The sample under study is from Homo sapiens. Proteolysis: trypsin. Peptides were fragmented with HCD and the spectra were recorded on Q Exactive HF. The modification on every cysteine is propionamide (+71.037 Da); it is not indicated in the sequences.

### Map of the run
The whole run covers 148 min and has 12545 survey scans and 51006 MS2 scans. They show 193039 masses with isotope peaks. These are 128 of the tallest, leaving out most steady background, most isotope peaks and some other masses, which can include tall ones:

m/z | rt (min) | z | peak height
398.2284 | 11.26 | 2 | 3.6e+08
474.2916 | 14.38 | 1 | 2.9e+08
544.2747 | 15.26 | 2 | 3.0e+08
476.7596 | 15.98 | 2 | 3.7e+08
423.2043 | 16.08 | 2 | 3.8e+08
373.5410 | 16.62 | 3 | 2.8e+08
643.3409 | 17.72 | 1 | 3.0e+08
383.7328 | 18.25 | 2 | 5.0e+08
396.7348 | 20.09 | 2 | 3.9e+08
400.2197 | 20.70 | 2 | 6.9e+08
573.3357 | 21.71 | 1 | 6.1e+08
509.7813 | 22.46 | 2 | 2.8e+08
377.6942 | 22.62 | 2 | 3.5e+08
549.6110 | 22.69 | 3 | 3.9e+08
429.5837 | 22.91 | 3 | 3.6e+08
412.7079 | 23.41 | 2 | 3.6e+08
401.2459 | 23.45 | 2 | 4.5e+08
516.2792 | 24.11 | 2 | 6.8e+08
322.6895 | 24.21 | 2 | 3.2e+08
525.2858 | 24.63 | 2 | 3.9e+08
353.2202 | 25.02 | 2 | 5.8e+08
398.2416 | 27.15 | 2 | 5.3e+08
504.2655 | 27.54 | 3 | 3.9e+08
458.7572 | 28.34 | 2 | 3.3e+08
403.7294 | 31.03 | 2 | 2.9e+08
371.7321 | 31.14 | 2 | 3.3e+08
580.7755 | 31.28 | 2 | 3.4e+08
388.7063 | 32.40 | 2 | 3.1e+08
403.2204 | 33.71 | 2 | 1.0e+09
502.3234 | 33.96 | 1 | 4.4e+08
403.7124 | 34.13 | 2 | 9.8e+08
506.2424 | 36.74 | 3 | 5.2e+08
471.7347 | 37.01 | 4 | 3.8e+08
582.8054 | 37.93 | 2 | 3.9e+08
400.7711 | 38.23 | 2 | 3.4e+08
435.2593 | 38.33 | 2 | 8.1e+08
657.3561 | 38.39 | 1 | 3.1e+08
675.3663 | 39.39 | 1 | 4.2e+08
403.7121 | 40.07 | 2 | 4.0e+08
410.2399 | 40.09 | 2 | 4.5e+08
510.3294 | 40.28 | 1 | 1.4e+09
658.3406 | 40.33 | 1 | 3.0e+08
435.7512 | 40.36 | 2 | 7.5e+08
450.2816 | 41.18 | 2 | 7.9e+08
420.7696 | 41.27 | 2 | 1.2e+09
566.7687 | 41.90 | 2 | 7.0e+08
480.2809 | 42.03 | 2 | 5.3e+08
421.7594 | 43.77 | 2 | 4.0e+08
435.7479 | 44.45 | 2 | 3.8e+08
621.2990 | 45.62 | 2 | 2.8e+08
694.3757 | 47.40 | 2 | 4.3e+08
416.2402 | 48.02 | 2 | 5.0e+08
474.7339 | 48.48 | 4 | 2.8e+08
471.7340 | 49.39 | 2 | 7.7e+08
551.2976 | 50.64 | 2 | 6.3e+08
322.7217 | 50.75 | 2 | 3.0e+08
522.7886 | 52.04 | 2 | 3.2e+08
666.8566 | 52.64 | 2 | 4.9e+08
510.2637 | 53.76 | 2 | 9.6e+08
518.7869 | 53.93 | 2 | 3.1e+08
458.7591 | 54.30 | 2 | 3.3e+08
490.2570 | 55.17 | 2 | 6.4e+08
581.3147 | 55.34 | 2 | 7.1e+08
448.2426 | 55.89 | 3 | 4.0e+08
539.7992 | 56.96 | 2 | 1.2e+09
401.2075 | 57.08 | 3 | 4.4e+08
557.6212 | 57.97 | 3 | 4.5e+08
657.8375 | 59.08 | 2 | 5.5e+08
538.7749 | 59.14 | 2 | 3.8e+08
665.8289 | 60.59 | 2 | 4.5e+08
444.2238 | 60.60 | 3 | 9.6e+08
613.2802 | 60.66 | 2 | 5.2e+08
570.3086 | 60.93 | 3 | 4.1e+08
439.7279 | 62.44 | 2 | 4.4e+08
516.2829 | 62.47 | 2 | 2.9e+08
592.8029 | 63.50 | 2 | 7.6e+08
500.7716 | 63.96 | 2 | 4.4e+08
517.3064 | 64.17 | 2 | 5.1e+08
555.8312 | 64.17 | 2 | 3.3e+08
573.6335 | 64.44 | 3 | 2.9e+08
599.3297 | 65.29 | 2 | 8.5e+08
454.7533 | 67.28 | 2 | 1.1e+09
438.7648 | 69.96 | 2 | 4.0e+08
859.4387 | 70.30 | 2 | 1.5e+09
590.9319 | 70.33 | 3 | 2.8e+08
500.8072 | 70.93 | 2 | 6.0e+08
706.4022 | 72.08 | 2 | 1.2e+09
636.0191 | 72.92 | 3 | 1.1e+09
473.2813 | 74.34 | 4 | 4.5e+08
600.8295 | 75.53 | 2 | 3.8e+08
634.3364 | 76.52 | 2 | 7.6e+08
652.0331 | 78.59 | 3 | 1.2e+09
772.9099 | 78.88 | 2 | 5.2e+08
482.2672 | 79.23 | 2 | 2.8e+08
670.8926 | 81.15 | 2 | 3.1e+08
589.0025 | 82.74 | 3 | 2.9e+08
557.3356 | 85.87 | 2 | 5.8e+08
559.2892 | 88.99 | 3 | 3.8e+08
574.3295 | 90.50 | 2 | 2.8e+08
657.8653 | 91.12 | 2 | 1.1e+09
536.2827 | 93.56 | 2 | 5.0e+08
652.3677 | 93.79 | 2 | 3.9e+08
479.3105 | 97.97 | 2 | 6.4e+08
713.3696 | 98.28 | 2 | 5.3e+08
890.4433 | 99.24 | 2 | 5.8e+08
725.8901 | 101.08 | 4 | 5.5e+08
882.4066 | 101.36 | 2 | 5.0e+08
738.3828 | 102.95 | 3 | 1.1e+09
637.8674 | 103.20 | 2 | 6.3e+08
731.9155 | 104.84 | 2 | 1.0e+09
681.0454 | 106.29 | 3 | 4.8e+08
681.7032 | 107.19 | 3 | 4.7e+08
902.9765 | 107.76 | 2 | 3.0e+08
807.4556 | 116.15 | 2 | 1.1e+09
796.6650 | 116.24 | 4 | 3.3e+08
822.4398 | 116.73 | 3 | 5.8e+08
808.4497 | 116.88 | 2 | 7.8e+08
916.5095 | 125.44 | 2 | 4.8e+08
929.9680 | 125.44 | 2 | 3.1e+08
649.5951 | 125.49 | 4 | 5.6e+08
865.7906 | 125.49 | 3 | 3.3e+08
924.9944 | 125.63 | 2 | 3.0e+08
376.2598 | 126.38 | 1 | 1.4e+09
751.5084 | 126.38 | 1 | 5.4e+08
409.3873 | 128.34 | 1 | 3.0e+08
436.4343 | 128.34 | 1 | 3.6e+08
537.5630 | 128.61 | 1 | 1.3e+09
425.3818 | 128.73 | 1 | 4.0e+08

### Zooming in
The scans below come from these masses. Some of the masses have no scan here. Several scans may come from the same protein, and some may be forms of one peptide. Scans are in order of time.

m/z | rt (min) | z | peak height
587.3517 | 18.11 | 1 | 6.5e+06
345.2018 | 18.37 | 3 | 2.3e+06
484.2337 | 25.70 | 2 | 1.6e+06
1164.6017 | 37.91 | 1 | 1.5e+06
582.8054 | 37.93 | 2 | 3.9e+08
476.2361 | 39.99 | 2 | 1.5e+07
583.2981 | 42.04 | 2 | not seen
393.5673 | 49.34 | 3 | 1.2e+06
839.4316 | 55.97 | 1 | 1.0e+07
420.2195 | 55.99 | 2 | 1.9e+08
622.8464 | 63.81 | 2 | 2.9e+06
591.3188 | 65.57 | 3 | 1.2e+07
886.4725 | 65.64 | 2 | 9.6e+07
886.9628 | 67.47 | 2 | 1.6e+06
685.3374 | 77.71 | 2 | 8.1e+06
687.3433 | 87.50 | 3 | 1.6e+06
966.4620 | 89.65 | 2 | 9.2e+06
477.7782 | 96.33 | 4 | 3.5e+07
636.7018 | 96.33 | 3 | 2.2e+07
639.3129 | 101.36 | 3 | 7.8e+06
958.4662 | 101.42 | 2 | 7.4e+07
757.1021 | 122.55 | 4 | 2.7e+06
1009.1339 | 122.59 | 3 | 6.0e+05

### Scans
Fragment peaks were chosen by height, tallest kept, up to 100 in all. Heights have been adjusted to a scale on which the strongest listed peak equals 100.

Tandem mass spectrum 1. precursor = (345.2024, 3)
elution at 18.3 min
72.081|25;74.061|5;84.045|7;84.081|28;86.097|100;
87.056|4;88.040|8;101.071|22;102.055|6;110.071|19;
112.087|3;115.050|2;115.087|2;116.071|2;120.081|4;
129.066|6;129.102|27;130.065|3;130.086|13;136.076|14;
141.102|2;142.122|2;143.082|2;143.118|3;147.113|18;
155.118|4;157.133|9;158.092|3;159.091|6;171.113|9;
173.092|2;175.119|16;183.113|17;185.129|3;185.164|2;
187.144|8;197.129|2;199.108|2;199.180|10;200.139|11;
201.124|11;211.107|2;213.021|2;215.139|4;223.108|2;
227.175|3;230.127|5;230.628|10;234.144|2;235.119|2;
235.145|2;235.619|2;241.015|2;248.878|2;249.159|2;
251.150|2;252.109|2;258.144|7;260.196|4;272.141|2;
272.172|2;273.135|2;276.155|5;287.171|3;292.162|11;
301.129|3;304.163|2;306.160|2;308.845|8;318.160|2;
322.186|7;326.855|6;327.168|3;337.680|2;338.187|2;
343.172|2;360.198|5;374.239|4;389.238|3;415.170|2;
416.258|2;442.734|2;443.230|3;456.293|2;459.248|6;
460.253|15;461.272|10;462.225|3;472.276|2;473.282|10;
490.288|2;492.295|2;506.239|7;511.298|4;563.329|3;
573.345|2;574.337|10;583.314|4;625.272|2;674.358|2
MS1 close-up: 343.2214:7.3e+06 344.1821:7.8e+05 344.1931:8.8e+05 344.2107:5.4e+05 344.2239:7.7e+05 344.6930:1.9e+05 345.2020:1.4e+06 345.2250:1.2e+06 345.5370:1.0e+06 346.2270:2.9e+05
Annotated peaks: -
Proposed sequence: none found

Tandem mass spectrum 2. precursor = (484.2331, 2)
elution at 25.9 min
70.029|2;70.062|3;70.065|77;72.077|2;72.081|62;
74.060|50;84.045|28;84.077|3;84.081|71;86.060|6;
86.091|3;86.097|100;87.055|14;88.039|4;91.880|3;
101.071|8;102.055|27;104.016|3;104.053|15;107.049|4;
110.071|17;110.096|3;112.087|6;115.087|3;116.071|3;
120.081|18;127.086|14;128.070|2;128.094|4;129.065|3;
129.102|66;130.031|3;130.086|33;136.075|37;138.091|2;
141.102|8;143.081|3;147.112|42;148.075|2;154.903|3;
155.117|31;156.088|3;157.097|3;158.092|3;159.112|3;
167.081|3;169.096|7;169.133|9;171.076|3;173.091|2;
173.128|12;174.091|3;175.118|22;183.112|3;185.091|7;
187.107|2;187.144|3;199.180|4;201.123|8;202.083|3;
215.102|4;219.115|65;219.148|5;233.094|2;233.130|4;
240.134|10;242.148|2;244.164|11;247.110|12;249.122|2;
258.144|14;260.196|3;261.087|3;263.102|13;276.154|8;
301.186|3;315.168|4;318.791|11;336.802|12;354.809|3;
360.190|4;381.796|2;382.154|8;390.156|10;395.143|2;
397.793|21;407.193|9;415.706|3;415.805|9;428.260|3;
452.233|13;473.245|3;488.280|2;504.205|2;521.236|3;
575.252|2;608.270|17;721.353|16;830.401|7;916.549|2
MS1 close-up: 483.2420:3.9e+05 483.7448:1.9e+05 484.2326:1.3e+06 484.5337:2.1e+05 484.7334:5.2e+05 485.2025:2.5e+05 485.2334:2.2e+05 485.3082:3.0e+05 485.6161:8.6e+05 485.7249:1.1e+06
Annotated peaks:
86.097	Imm-L/I
84.081	Imm-K-NH3
129.102	y1-H2O+
219.115	a2+
72.081	Imm-V
147.112	y1+
130.086	y1-NH3+
84.045	Imm-E-H2O
102.055	Imm-E
608.270	y5+
721.353	y6+
104.053	Imm-M
87.055	Imm-N
258.144	y2-H2O+
452.233	precursor-CH4SO++
247.110	b2+
407.193	y3+
276.154	y2+
360.190	b3+
521.236	y4+
183.112	b2-CH4SO+
504.205	y4-NH3+
Proposed sequence: M(ox)VLSNMEK
Chance of being right: 99%

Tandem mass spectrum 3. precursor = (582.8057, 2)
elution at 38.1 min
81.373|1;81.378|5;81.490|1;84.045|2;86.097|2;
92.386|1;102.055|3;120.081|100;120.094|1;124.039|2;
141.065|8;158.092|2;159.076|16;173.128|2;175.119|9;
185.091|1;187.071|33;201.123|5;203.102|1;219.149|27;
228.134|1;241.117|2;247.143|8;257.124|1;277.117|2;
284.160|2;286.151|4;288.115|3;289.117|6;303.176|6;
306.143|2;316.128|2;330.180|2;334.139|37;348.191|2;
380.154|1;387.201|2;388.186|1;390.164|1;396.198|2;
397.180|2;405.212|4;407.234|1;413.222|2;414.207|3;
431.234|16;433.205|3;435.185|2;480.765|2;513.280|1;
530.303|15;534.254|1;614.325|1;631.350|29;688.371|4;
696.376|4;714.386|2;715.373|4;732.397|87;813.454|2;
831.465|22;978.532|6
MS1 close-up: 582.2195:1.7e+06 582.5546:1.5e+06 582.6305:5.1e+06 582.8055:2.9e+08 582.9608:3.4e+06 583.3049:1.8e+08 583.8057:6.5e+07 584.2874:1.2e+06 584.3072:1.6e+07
Annotated peaks:
120.081	Imm-F
732.397	y6+
334.139	b3+
187.071	b2+
631.350	y5+
219.149	internal FV-CO
831.465	y7+
159.076	a2+
431.234	y3+
530.303	y4+
175.119	y1+
247.143	internal FV
303.176	y2+
978.532	y8+
201.123	internal VT
405.212	a4+
286.151	y2-NH3+
715.373	y6-NH3+
414.207	y3-NH3+
102.055	Imm-E
433.205	b4+
306.143	a3+
348.191	internal FVT
480.765	y8-H2O++
714.386	y6-H2O+
173.128	internal VT-CO
84.045	Imm-E-H2O
316.128	b3-H2O+
277.117	internal EF
158.092	y1-NH3+
330.180	internal FVT-H2O
413.222	y3-H2O+
813.454	y7-H2O+
407.234	y7-H2O++
185.091	internal TT-H2O
203.102	internal TT
614.325	y5-NH3+
534.254	b5+
228.134	internal VQ
513.280	y4-NH3+
257.124	internal QQ
Proposed sequence: GEFVTTVQQR
Chance of being right: 99%

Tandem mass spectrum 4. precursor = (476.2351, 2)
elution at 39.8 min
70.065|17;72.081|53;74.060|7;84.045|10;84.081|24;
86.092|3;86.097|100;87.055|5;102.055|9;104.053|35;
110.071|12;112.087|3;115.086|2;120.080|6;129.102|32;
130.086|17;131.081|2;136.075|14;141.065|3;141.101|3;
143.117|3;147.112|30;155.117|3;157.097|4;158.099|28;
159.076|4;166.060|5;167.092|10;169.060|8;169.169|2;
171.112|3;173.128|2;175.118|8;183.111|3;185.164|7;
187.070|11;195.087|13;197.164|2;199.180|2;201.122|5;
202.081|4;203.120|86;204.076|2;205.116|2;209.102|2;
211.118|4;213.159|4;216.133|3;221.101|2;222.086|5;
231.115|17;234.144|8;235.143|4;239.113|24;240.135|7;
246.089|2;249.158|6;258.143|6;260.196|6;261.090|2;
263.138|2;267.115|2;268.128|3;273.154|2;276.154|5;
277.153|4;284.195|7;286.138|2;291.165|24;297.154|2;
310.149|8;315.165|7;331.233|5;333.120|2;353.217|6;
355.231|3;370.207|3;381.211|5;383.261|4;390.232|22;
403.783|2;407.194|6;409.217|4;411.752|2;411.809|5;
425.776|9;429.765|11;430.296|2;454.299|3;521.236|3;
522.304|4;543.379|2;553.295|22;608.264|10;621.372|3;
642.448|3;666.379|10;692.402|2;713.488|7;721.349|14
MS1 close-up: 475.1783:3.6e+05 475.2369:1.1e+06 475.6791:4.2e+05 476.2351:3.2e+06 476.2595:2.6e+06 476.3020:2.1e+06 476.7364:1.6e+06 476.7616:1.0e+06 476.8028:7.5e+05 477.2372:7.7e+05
Compared with scan 2, this peptide measures about 16.00 Da lighter. The peaks in common include that scan's y1+, y2+, y3+, y4+, y5+ and y6+. Shifted by that mass: scan 2's b2+ to 231.115.
Annotated peaks:
86.097	Imm-L/I
203.120	a2+
72.081	Imm-V
104.053	Imm-M
129.102	y1-H2O+
147.112	y1+
84.081	Imm-K-NH3
130.086	y1-NH3+
231.115	b2+
721.349	y6+
84.045	Imm-E-H2O
608.264	y5+
102.055	Imm-E
185.164	internal VL-CO
315.165	internal LSN
258.143	y2-H2O+
407.194	y3+
276.154	y2+
201.122	internal LS
87.055	Imm-N
202.081	internal SN
213.159	internal VL
521.236	y4+
183.111	internal LS-H2O
173.128	internal LS-CO
333.120	internal SNM
297.154	internal LSN-H2O
246.089	internal NM
261.090	internal ME
Proposed sequence: MVLSNMEK
Chance of being right: 99%
Another precursor seems to contribute: THAVLVALK, 2+, precursor 476.30. Ions: b2+ 239.113, y2+ 260.196, b3+ 310.149, y3+ 331.233, b4+ 409.217, b5+ 522.304, y5+ 543.379, b6+ 621.372, y6+ 642.448, b7+ 692.402, y7+ 713.488

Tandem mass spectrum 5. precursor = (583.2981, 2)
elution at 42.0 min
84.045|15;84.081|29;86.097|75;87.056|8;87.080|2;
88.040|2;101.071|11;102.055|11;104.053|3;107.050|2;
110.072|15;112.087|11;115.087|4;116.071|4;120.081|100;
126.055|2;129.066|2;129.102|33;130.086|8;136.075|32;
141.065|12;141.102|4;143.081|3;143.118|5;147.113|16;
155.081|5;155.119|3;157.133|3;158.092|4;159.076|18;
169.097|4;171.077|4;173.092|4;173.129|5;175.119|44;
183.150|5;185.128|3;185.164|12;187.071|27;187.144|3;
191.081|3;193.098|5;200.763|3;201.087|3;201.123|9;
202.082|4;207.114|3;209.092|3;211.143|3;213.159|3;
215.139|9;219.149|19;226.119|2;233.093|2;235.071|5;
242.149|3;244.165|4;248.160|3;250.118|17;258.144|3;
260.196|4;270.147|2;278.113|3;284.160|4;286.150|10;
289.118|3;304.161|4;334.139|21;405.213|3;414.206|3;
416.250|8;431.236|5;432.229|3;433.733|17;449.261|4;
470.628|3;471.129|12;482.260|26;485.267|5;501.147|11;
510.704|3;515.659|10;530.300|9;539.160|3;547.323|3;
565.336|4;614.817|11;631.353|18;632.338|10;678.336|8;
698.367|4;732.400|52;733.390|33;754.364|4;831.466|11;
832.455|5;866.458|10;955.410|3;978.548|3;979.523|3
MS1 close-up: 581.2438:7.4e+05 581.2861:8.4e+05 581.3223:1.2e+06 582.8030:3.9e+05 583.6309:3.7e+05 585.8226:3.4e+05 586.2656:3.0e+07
Annotated peaks:
120.081	Imm-F
732.400	y6+
175.119	y1+
187.071	b2+
334.139	b3+
159.076	a2+
631.353	y5+
84.045	Imm-E-H2O
831.466	y7+
101.071	Imm-Q
102.055	Imm-E
112.087	Imm-R-NH3
286.150	y2-NH3+
530.300	y4+
431.236	y3+
158.092	y1-NH3+
978.548	y8+
414.206	y3-NH3+
Proposed sequence: GEFVTTVQQR with an M+1 precursor
Chance of being right: 65%

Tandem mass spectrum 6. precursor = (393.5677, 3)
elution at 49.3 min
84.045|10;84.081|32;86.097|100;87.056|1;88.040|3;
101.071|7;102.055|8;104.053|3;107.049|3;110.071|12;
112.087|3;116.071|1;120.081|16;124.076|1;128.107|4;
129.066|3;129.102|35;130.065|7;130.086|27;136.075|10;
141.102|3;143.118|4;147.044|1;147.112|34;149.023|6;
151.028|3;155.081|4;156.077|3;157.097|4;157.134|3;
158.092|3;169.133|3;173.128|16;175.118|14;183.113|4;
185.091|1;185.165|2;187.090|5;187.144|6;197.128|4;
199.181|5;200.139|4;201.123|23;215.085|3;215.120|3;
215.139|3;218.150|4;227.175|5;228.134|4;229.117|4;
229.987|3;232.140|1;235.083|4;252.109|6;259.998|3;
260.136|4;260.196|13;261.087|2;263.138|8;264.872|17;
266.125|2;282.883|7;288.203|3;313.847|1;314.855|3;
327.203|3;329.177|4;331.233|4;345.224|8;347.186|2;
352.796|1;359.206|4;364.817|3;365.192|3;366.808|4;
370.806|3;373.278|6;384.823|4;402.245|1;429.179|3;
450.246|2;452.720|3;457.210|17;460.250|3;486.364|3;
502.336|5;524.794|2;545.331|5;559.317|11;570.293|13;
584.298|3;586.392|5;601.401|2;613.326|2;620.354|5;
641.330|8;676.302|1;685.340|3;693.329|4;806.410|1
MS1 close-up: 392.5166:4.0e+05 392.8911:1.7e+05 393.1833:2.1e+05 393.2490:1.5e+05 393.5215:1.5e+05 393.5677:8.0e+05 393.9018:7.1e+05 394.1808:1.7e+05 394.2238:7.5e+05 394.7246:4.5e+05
Annotated peaks:
86.097	Imm-L/I
129.102	y1-H2O+
147.112	y1+
84.081	Imm-K-NH3
130.086	y1-NH3+
260.196	y2+
110.071	Imm-H
84.045	Imm-E-H2O
102.055	Imm-E
101.071	Imm-Q
373.278	y3+
187.144	y3++
693.329	b6+
228.134	b2+
200.139	a2+
486.364	y4+
460.250	b8++
365.192	b3+
524.794	y9-NH3++
347.186	b3-H2O+
806.410	b7+
87.056	Imm-N
676.302	b6-NH3+
Proposed sequence: LNHQAELLLK
Chance of being right: 99%

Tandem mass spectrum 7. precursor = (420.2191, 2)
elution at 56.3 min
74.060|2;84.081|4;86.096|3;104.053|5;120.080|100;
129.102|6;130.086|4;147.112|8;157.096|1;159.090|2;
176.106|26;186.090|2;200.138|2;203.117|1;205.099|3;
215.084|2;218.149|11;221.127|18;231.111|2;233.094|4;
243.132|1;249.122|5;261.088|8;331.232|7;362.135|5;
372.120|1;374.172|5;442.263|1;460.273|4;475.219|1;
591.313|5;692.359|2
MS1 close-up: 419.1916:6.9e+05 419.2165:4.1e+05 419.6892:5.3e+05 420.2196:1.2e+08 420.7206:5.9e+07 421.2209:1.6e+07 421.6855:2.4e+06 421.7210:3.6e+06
Annotated peaks:
120.080	Imm-F
221.127	a2+
218.149	y2+
261.088	internal ME
147.112	y1+
331.232	y3+
129.102	y1-H2O+
249.122	b2+
362.135	internal TME
104.053	Imm-M
374.172	internal MEL
591.313	y5+
233.094	internal TM
84.081	Imm-K-NH3
460.273	y4+
130.086	y1-NH3+
86.096	Imm-L/I
205.099	internal TM-CO
692.359	y6+
231.111	b2-H2O+
200.138	y2-H2O+
74.060	Imm-T
215.084	internal TM-H2O
442.263	y4-H2O+
475.219	internal TMEL
243.132	internal EL
Proposed sequence: FTMELAK
Chance of being right: 99%

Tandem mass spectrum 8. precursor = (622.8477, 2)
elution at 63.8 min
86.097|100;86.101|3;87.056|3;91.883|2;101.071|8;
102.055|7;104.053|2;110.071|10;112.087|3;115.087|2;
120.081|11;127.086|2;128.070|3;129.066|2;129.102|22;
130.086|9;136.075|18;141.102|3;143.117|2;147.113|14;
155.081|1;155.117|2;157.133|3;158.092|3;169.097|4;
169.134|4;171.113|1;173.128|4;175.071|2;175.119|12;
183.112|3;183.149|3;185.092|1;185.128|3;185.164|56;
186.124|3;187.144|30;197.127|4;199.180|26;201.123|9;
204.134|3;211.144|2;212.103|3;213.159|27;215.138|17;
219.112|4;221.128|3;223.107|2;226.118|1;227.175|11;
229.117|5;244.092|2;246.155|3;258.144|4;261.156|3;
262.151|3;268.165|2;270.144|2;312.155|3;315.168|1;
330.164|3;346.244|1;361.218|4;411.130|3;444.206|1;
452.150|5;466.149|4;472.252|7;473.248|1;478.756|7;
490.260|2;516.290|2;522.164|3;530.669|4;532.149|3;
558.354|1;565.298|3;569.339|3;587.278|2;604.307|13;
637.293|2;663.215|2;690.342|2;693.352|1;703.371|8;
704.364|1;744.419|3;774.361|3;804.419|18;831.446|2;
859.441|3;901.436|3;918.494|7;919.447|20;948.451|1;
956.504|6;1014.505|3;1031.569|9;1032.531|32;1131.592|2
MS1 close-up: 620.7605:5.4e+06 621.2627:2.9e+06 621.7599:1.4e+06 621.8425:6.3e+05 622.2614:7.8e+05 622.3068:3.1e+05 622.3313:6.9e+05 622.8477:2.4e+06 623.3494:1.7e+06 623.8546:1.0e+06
Annotated peaks:
86.097	Imm-L/I
185.164	a2+
1032.531	y9+
213.159	b2+
919.447	y8+
804.419	y7+
604.307	y5+
175.119	y1+
201.123	internal TV
703.371	y6+
472.252	y4-H2O+
102.055	Imm-E
229.117	internal LD
361.218	y3+
173.128	internal TV-CO
87.056	Imm-N
183.112	internal TV-H2O
262.151	y2+
312.155	internal LDT-H2O
330.164	internal LDT
901.436	y8-H2O+
158.092	y1-NH3+
112.087	Imm-R-NH3
587.278	y5-NH3+
490.260	y4+
244.092	internal NE
1131.592	y10+
315.168	internal TVN
444.206	internal TVNE
Proposed sequence: LVLDTVNEVSR
Chance of being right: 99%

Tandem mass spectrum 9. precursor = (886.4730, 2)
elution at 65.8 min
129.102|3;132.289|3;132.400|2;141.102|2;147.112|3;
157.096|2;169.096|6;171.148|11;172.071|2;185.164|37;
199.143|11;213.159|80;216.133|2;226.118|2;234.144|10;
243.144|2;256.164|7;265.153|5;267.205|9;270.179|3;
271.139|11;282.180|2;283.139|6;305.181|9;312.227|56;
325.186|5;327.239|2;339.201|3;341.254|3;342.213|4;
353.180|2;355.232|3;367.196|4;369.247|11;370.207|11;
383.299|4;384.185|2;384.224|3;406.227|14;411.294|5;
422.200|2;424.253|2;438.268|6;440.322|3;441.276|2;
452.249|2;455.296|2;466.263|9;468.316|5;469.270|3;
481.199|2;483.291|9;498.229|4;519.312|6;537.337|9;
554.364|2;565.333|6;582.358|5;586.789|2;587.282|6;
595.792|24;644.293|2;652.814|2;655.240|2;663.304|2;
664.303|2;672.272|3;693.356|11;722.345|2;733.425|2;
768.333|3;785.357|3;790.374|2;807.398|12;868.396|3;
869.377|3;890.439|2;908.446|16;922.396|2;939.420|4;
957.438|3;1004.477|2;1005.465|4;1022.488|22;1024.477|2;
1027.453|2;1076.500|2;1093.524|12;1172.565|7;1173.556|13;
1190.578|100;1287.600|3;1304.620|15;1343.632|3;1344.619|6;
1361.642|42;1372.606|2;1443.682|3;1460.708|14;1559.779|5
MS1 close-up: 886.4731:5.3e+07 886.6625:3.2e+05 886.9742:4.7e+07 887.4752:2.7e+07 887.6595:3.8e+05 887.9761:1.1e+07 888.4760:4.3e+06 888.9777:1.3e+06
Annotated peaks:
1190.578	y11+
213.159	b2+
312.227	b3+
1361.642	y13+
185.164	a2+
595.792	y11++
1022.488	y9+
908.446	y8+
1304.620	y12+
406.227	y4+
1460.708	y14+
1173.556	y11-NH3+
1093.524	y10+
807.398	y7+
199.143	internal VV
171.148	internal VV-CO
370.207	internal VVGN
693.356	y6+
271.139	internal VGN
369.247	internal IVVG
234.144	y2+
305.181	y3+
1172.565	y11-H2O+
256.164	internal VVG
587.282	y11-NH3++
565.333	b6-NH3+
519.312	y5+
283.139	internal NPA
1344.619	y13-NH3+
169.096	internal PA
1559.779	y15+
582.358	b6+
411.294	b4+
468.316	b5+
383.299	a4+
1005.465	y9-NH3+
498.229	internal PANTN
672.272	internal PANTNC
147.112	y1+
1287.600	y12-NH3+
1343.632	y13-H2O+
1443.682	y14-NH3+
129.102	y1-H2O+
440.322	a5+
384.185	internal PANT
722.345	y14-NH3++
1004.477	y9-H2O+
141.102	internal PA-CO
586.789	y11-H2O++
554.364	a6+
790.374	y7-NH3+
1076.500	y10-NH3+
172.071	internal GN
216.133	y2-H2O+
157.096	internal VG
890.439	y8-H2O+
733.425	b8-NH3+
652.814	y12++
Proposed sequence: VIVVGNPANTNCLTASK
Chance of being right: 99%

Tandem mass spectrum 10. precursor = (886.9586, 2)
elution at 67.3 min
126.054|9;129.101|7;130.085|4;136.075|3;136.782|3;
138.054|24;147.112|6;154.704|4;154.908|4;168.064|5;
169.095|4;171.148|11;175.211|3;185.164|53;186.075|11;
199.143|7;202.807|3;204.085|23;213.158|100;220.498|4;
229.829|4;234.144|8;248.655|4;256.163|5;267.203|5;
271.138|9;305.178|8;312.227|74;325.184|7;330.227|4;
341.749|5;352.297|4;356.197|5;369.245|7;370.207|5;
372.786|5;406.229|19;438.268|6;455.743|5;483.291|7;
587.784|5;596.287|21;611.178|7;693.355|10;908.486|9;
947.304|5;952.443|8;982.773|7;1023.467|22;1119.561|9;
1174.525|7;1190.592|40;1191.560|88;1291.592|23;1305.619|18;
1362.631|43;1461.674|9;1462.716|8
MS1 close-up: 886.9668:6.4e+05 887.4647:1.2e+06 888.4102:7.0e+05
Against scan 9, this peptide measures about 0.97 Da heavier. Recurring here: that scan's b2+, b3+, y1+, y2+, y3+, y4+ and y6+. Shifted by that mass, divided by the ion's charge: scan 9's y9+ to 1023.467, y11+ to 1191.560, y11++ to 596.287, y12+ to 1305.619, y13+ to 1362.631.
Annotated peaks:
213.158	b2+
1191.560	y11+
312.227	b3+
185.164	a2+
1362.631	y13+
1023.467	y9+
596.287	y11++
406.229	y4+
1305.619	y12+
171.148	internal VV-CO
693.355	y6+
1461.674	y14+
271.138	internal VGN
234.144	y2+
305.178	y3+
129.101	y1-H2O+
369.245	internal IVVG
1174.525	y11-NH3+
199.143	internal VV
147.112	y1+
587.784	y11-NH3++
370.207	internal VVGN
256.163	internal VVG
169.095	internal PA
130.085	y1-NH3+
Proposed sequence: VIVVGNPANTN(deam)CLTASK
Chance of being right: 50%
Could also be: VIVVGNPAN(deam)TNCLTASK - 45%

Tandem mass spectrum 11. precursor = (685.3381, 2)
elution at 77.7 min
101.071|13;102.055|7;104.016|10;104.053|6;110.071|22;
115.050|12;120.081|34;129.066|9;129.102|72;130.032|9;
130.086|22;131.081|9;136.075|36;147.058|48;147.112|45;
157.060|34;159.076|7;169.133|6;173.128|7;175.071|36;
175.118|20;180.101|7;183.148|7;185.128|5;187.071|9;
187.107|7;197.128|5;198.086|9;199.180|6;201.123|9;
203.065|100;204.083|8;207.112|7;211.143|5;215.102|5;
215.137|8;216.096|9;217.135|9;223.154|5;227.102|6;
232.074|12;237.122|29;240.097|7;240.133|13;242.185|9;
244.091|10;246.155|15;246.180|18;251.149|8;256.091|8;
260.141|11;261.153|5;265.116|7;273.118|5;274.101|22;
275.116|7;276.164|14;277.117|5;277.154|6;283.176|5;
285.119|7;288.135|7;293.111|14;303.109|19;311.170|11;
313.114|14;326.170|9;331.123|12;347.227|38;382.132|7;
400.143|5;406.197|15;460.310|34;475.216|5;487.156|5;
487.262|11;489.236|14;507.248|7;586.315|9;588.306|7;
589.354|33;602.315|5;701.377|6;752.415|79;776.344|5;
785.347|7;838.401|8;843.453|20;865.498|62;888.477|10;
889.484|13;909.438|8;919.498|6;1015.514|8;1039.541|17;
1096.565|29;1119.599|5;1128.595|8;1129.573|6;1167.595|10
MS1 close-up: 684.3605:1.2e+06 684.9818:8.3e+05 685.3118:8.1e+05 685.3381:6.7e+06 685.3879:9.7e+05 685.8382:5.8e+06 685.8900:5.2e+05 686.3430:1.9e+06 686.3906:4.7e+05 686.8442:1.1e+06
Annotated peaks:
203.065	b2+
752.415	y6+
129.102	y1-H2O+
865.498	y7+
147.112	y1+
347.227	y3+
136.075	Imm-Y
175.071	a2+
460.310	y4+
589.354	y5+
1096.565	y9+
274.101	b3+
130.086	y1-NH3+
303.109	internal AGC
246.180	y2+
1039.541	y8+
406.197	internal LYE
313.114	b4-H2O+
293.111	internal YE
101.071	internal AG-CO
232.074	internal GC
331.123	b4+
260.141	internal CL-CO
1167.595	y10+
244.091	internal DAG
201.123	internal TV
129.066	internal AG
187.071	internal DA
256.091	b3-H2O+
215.137	internal LT
173.128	internal TV-CO
288.135	internal CL
159.076	internal DA-CO
265.116	internal YE-CO
102.055	Imm-E
277.154	internal LY
197.128	internal LT-H2O
487.156	b5-H2O+
Proposed sequence: SDAGCLYELTVK
Chance of being right: 99%

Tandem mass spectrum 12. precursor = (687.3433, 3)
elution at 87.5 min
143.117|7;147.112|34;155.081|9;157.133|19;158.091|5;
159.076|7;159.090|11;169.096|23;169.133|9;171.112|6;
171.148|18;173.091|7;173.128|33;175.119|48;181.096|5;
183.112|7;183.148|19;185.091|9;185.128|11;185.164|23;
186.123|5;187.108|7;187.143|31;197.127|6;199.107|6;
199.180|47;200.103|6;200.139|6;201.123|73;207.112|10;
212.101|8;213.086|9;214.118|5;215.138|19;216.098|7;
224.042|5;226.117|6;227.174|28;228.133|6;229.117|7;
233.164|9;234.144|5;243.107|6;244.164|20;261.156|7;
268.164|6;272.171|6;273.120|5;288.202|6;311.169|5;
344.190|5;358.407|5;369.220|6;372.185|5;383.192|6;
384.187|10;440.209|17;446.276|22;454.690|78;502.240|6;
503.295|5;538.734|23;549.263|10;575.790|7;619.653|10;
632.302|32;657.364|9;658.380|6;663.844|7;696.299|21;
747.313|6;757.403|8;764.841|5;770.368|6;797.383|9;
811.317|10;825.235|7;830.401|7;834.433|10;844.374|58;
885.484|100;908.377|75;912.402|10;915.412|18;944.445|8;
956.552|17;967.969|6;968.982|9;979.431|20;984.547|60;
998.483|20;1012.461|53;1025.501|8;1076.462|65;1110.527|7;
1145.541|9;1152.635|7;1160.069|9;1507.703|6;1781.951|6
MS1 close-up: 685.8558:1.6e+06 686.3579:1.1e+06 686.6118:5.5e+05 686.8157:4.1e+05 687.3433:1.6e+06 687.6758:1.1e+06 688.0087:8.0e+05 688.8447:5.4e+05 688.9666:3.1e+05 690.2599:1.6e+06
Annotated peaks:
885.484	b9+
454.690	y8++
908.377	y8+
1076.462	y10+
984.547	b10+
844.374	y8-CH4SO+
1012.461	y10-CH4SO+
175.119	y1+
632.302	y6-CH4SO+
538.734	y10++
169.096	b2-NH3+
446.276	b4+
696.299	y6+
979.431	y9+
915.412	y9-CH4SO+
956.552	a10+
811.317	y7+
549.263	y5+
657.364	b7+
212.101	internal GPG
1152.635	b12+
770.368	y15-H2O++
268.164	internal IGP
383.192	internal PGID
158.091	y1-NH3+
503.295	b5+
186.123	b2+
181.096	y3++
Proposed sequence: KGFIGPGIDVPAPDM(ox)STGER
Chance of being right: 99%

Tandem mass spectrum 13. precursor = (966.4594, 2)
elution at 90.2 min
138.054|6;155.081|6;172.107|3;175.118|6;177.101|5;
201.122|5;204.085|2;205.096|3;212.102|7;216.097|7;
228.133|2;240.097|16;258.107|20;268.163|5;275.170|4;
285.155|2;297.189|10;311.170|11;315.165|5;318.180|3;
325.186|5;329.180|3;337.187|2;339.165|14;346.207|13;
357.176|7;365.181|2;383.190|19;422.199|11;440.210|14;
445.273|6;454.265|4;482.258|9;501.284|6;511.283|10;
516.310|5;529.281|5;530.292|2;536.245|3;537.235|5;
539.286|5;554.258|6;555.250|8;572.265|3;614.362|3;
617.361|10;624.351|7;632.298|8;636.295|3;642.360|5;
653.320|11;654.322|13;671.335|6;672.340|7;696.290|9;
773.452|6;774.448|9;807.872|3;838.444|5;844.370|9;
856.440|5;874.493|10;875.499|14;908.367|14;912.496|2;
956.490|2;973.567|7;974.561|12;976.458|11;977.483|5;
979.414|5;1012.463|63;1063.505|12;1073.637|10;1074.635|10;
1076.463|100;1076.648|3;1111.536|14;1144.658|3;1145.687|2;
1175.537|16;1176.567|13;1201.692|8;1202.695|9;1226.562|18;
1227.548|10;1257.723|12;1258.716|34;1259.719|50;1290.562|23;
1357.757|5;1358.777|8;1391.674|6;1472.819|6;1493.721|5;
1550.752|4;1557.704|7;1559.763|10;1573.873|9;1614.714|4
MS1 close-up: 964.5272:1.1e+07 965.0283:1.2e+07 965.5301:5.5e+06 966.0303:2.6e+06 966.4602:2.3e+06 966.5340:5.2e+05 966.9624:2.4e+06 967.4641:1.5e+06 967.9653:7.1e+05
Against scan 12, the neutral mass is about 128.10 Da lighter. Shared peaks include scan 12's y1+, y6+, y8+, y9+ and y10+. Moved by the same mass: scan 12's b4+ to 318.180 (b3+ here), b10+ to 856.440 (b9+ here).
Annotated peaks:
1076.463	y10+
1012.463	y10-CH4SO+
1290.562	y12+
383.190	internal PGID
1226.562	y12-CH4SO+
1175.537	y11+
1111.536	y11-CH4SO+
908.367	y8+
696.290	y6+
844.370	y8-CH4SO+
482.258	internal PGIDV
632.298	y6-CH4SO+
1557.704	y15+
624.351	b7-H2O+
212.102	internal GPG
175.118	y1+
642.360	b7+
838.444	b9-H2O+
529.281	b6+
856.440	b9+
177.101	a2+
1493.721	y15-CH4SO+
979.414	y9+
268.163	internal IGP
325.186	internal IGPG
1614.714	y16+
205.096	b2+
318.180	b3+
614.362	a7+
807.872	y16++
Proposed sequence: GFIGPGIDVPAPDM(ox)STGER
Chance of being right: 99%

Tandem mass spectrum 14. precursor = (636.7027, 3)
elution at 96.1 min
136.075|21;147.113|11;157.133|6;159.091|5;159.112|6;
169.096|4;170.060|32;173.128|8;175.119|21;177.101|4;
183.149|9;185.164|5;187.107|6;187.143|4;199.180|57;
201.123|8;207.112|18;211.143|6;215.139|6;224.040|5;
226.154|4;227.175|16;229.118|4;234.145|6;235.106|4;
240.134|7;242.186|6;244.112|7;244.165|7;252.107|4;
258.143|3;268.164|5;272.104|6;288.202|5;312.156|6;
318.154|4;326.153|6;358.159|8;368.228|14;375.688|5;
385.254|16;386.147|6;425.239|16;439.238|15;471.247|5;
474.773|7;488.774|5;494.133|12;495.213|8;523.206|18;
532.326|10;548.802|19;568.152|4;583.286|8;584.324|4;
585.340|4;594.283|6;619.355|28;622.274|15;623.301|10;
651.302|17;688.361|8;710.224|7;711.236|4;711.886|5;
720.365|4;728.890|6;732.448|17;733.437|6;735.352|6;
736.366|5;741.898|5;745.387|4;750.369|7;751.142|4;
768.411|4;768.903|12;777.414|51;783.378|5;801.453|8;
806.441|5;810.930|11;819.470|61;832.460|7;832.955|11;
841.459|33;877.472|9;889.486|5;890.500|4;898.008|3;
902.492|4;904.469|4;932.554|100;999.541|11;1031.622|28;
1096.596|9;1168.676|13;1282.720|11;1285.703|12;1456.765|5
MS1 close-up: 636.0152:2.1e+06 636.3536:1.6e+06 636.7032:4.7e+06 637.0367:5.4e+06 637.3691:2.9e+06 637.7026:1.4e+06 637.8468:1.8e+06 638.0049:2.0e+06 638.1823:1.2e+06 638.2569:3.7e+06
Annotated peaks:
932.554	y8+
819.470	y7+
199.180	a2+
777.414	y13++
841.459	y14++
1031.622	y9+
619.355	y5+
175.119	y1+
523.206	internal PCNH
207.112	internal SF-CO
732.448	y6+
385.254	y3+
227.175	b2+
439.238	b7++
622.274	internal PCNHV
368.228	y3-NH3+
1168.676	y10+
768.903	y13-NH3++
832.955	y14-NH3++
1282.720	y11+
532.326	y4+
877.472	b7+
183.149	internal PI-CO
173.128	internal LS-CO
201.123	internal LS
801.453	y7-H2O+
832.460	y14-H2O++
244.112	internal PC-CO
242.186	internal IK
386.147	internal PCN
211.143	internal PI
272.104	internal PC
728.890	y12++
889.486	y15-NH3++
488.774	b8++
288.202	y2+
1456.765	y12+
252.107	internal NH
768.411	y13-H2O++
235.106	internal SF
226.154	internal KP
720.365	y12-NH3++
898.008	y15++
Proposed sequence: IIKPCNHVLSLSFPIR
Chance of being right: 99%

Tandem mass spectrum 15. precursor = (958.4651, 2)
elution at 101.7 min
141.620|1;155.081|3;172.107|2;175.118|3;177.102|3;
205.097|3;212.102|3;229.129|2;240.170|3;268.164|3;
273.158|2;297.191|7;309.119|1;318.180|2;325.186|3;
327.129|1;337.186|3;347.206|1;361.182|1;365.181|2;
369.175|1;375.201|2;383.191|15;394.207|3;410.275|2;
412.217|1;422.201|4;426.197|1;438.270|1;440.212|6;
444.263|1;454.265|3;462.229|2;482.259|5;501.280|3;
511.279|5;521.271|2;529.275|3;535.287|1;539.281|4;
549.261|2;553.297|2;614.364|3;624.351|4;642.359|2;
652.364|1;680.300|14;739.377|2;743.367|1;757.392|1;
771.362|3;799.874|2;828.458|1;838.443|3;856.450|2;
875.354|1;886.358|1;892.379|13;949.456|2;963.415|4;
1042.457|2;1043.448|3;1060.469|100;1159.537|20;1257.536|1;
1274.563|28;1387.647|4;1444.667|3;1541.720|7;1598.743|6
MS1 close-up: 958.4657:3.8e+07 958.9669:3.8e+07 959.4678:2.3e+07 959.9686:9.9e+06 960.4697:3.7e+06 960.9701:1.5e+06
Against scan 13, this peptide measures about 15.99 Da lighter. Recurring here: that scan's b2+, b3+, b6+, b7+, b9+ and y1+. Moved by the same mass: that scan's y6+ to 680.300, y8+ to 892.379, y9+ to 963.415, y10+ to 1060.469, y11+ to 1159.537.
Annotated peaks:
1060.469	y10+
1274.563	y12+
1159.537	y11+
383.191	internal PGID
680.300	y6+
892.379	y8+
1541.720	y15+
1598.743	y16+
482.259	internal PGIDV
963.415	y9+
624.351	b7-H2O+
1387.647	y13+
155.081	internal GP
325.186	internal IGPG
1444.667	y14+
529.275	b6+
614.364	a7+
177.102	a2+
268.164	internal IGP
771.362	y15++
205.097	b2+
838.443	b9-H2O+
1043.448	y10-NH3+
175.118	y1+
212.102	internal GPG
501.280	a6+
549.261	y5+
642.359	b7+
856.450	b9+
318.180	b3+
1042.457	y10-H2O+
375.201	b4+
799.874	y16++
949.456	precursor-H2O++
739.377	b8-H2O+
462.229	y4+
828.458	a9+
361.182	y3+
1257.536	y12-NH3+
875.354	y8-NH3+
347.206	a4+
757.392	b8+
Proposed sequence: GFIGPGIDVPAPDMSTGER
Chance of being right: 99%

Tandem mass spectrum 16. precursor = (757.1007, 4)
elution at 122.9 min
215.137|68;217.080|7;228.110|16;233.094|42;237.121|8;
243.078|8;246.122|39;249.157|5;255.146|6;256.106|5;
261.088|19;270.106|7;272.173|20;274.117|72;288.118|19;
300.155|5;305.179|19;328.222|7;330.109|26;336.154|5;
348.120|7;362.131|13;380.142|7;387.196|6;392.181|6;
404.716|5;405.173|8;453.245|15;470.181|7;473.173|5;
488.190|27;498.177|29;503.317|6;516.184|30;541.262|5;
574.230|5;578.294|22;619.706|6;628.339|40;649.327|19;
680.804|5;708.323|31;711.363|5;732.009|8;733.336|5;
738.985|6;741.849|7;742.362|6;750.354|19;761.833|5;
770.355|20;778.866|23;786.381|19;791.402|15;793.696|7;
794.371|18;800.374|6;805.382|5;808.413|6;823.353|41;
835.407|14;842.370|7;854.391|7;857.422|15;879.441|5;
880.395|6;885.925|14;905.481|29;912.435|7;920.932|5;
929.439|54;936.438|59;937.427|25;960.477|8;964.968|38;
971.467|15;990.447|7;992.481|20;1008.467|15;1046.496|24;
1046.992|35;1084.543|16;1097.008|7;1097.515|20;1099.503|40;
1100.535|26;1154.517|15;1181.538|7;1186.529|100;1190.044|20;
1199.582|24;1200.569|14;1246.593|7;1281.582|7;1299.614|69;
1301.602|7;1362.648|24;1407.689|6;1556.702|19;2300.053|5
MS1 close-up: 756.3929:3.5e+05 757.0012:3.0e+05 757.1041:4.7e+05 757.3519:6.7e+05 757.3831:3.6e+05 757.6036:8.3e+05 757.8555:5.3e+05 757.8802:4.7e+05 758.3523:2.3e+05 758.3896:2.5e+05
Annotated peaks:
929.439	y17++
233.094	a2+
823.353	b15-H2O++
964.968	y18++
1046.992	y19++ M+1
516.184	b4-H2O+
330.109	b3-H2O+
1362.648	y12+
1199.582	y11+
1046.496	y19++
778.866	y14++
578.294	y5+
770.355	y14-NH3++
1190.044	y22++
261.088	b2+
750.354	y13++
786.381	y7+
305.179	y3+
288.118	internal ADT
649.327	y6+
1556.702	y14+
1084.543	y10+
1154.517	y21++
971.467	y9+
857.422	y8+
885.925	y16++
835.407	y15++
362.131	internal DTY-H2O
243.078	b2-H2O+
380.142	internal DTY
348.120	b3+
741.849	y13-NH3++
1246.593	y23++
793.696	y22+++
1097.008	y20++
1181.538	y22-NH3++
270.106	internal ADT-H2O
392.181	internal YDI
920.932	y17-NH3++
336.154	internal TYA
300.155	internal IAD
473.173	internal GHYD
Proposed sequence: EMSWIADTYASTIGHYDINAHACVTGK
Chance of being right: 99%

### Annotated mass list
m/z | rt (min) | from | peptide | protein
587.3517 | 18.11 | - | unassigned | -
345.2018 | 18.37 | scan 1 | unassigned | -
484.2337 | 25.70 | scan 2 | M(ox)VLSNMEK | IMPA1
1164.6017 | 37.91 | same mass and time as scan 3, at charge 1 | GEFVTTVQQR | MDH1
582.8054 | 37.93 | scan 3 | GEFVTTVQQR | MDH1
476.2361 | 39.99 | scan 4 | MVLSNMEK | IMPA1
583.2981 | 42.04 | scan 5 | GEFVTTVQQR with an M+1 precursor (uncertain) | MDH1, if the peptide is right
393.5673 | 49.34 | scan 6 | LNHQAELLLK | DST
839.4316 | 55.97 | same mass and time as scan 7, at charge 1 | FTMELAK | GLUD1 (or a close relative)
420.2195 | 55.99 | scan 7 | FTMELAK | GLUD1 (or a close relative)
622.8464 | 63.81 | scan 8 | LVLDTVNEVSR | MACF1
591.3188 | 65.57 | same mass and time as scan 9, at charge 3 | VIVVGNPANTNCLTASK | MDH1
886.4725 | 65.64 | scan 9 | VIVVGNPANTNCLTASK | MDH1
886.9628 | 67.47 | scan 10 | VIVVGNPANTN(deam)CLTASK (site uncertain) | MDH1
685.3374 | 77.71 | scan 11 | SDAGCLYELTVK | FBXO2
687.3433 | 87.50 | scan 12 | KGFIGPGIDVPAPDM(ox)STGER | GLUD1
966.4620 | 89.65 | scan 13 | GFIGPGIDVPAPDM(ox)STGER | GLUD1
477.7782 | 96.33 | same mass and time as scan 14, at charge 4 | IIKPCNHVLSLSFPIR | GLUD1 (or a close relative)
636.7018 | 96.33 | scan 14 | IIKPCNHVLSLSFPIR | GLUD1 (or a close relative)
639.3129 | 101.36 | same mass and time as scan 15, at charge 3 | GFIGPGIDVPAPDMSTGER | GLUD1
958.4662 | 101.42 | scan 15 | GFIGPGIDVPAPDMSTGER | GLUD1
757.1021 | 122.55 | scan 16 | EMSWIADTYASTIGHYDINAHACVTGK | GLUD1 (or a close relative)
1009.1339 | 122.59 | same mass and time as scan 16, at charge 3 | EMSWIADTYASTIGHYDINAHACVTGK | GLUD1 (or a close relative)

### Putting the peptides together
- Scans 3, 9 and 10: 2 peptides of Malate dehydrogenase, cytoplasmic (MDH1, P40925). These scans cover residues 126-142 and 221-230 of its 334 residues. Scan 5 may belong here too.
- Scans 7, 12, 13, 14, 15 and 16: 5 peptides of Glutamate dehydrogenase 1, mitochondrial (GLUD1, P00367). These scans cover residues 108-123 and 205-258 of its 558 residues. 3 of the peptides could also come from a close relative.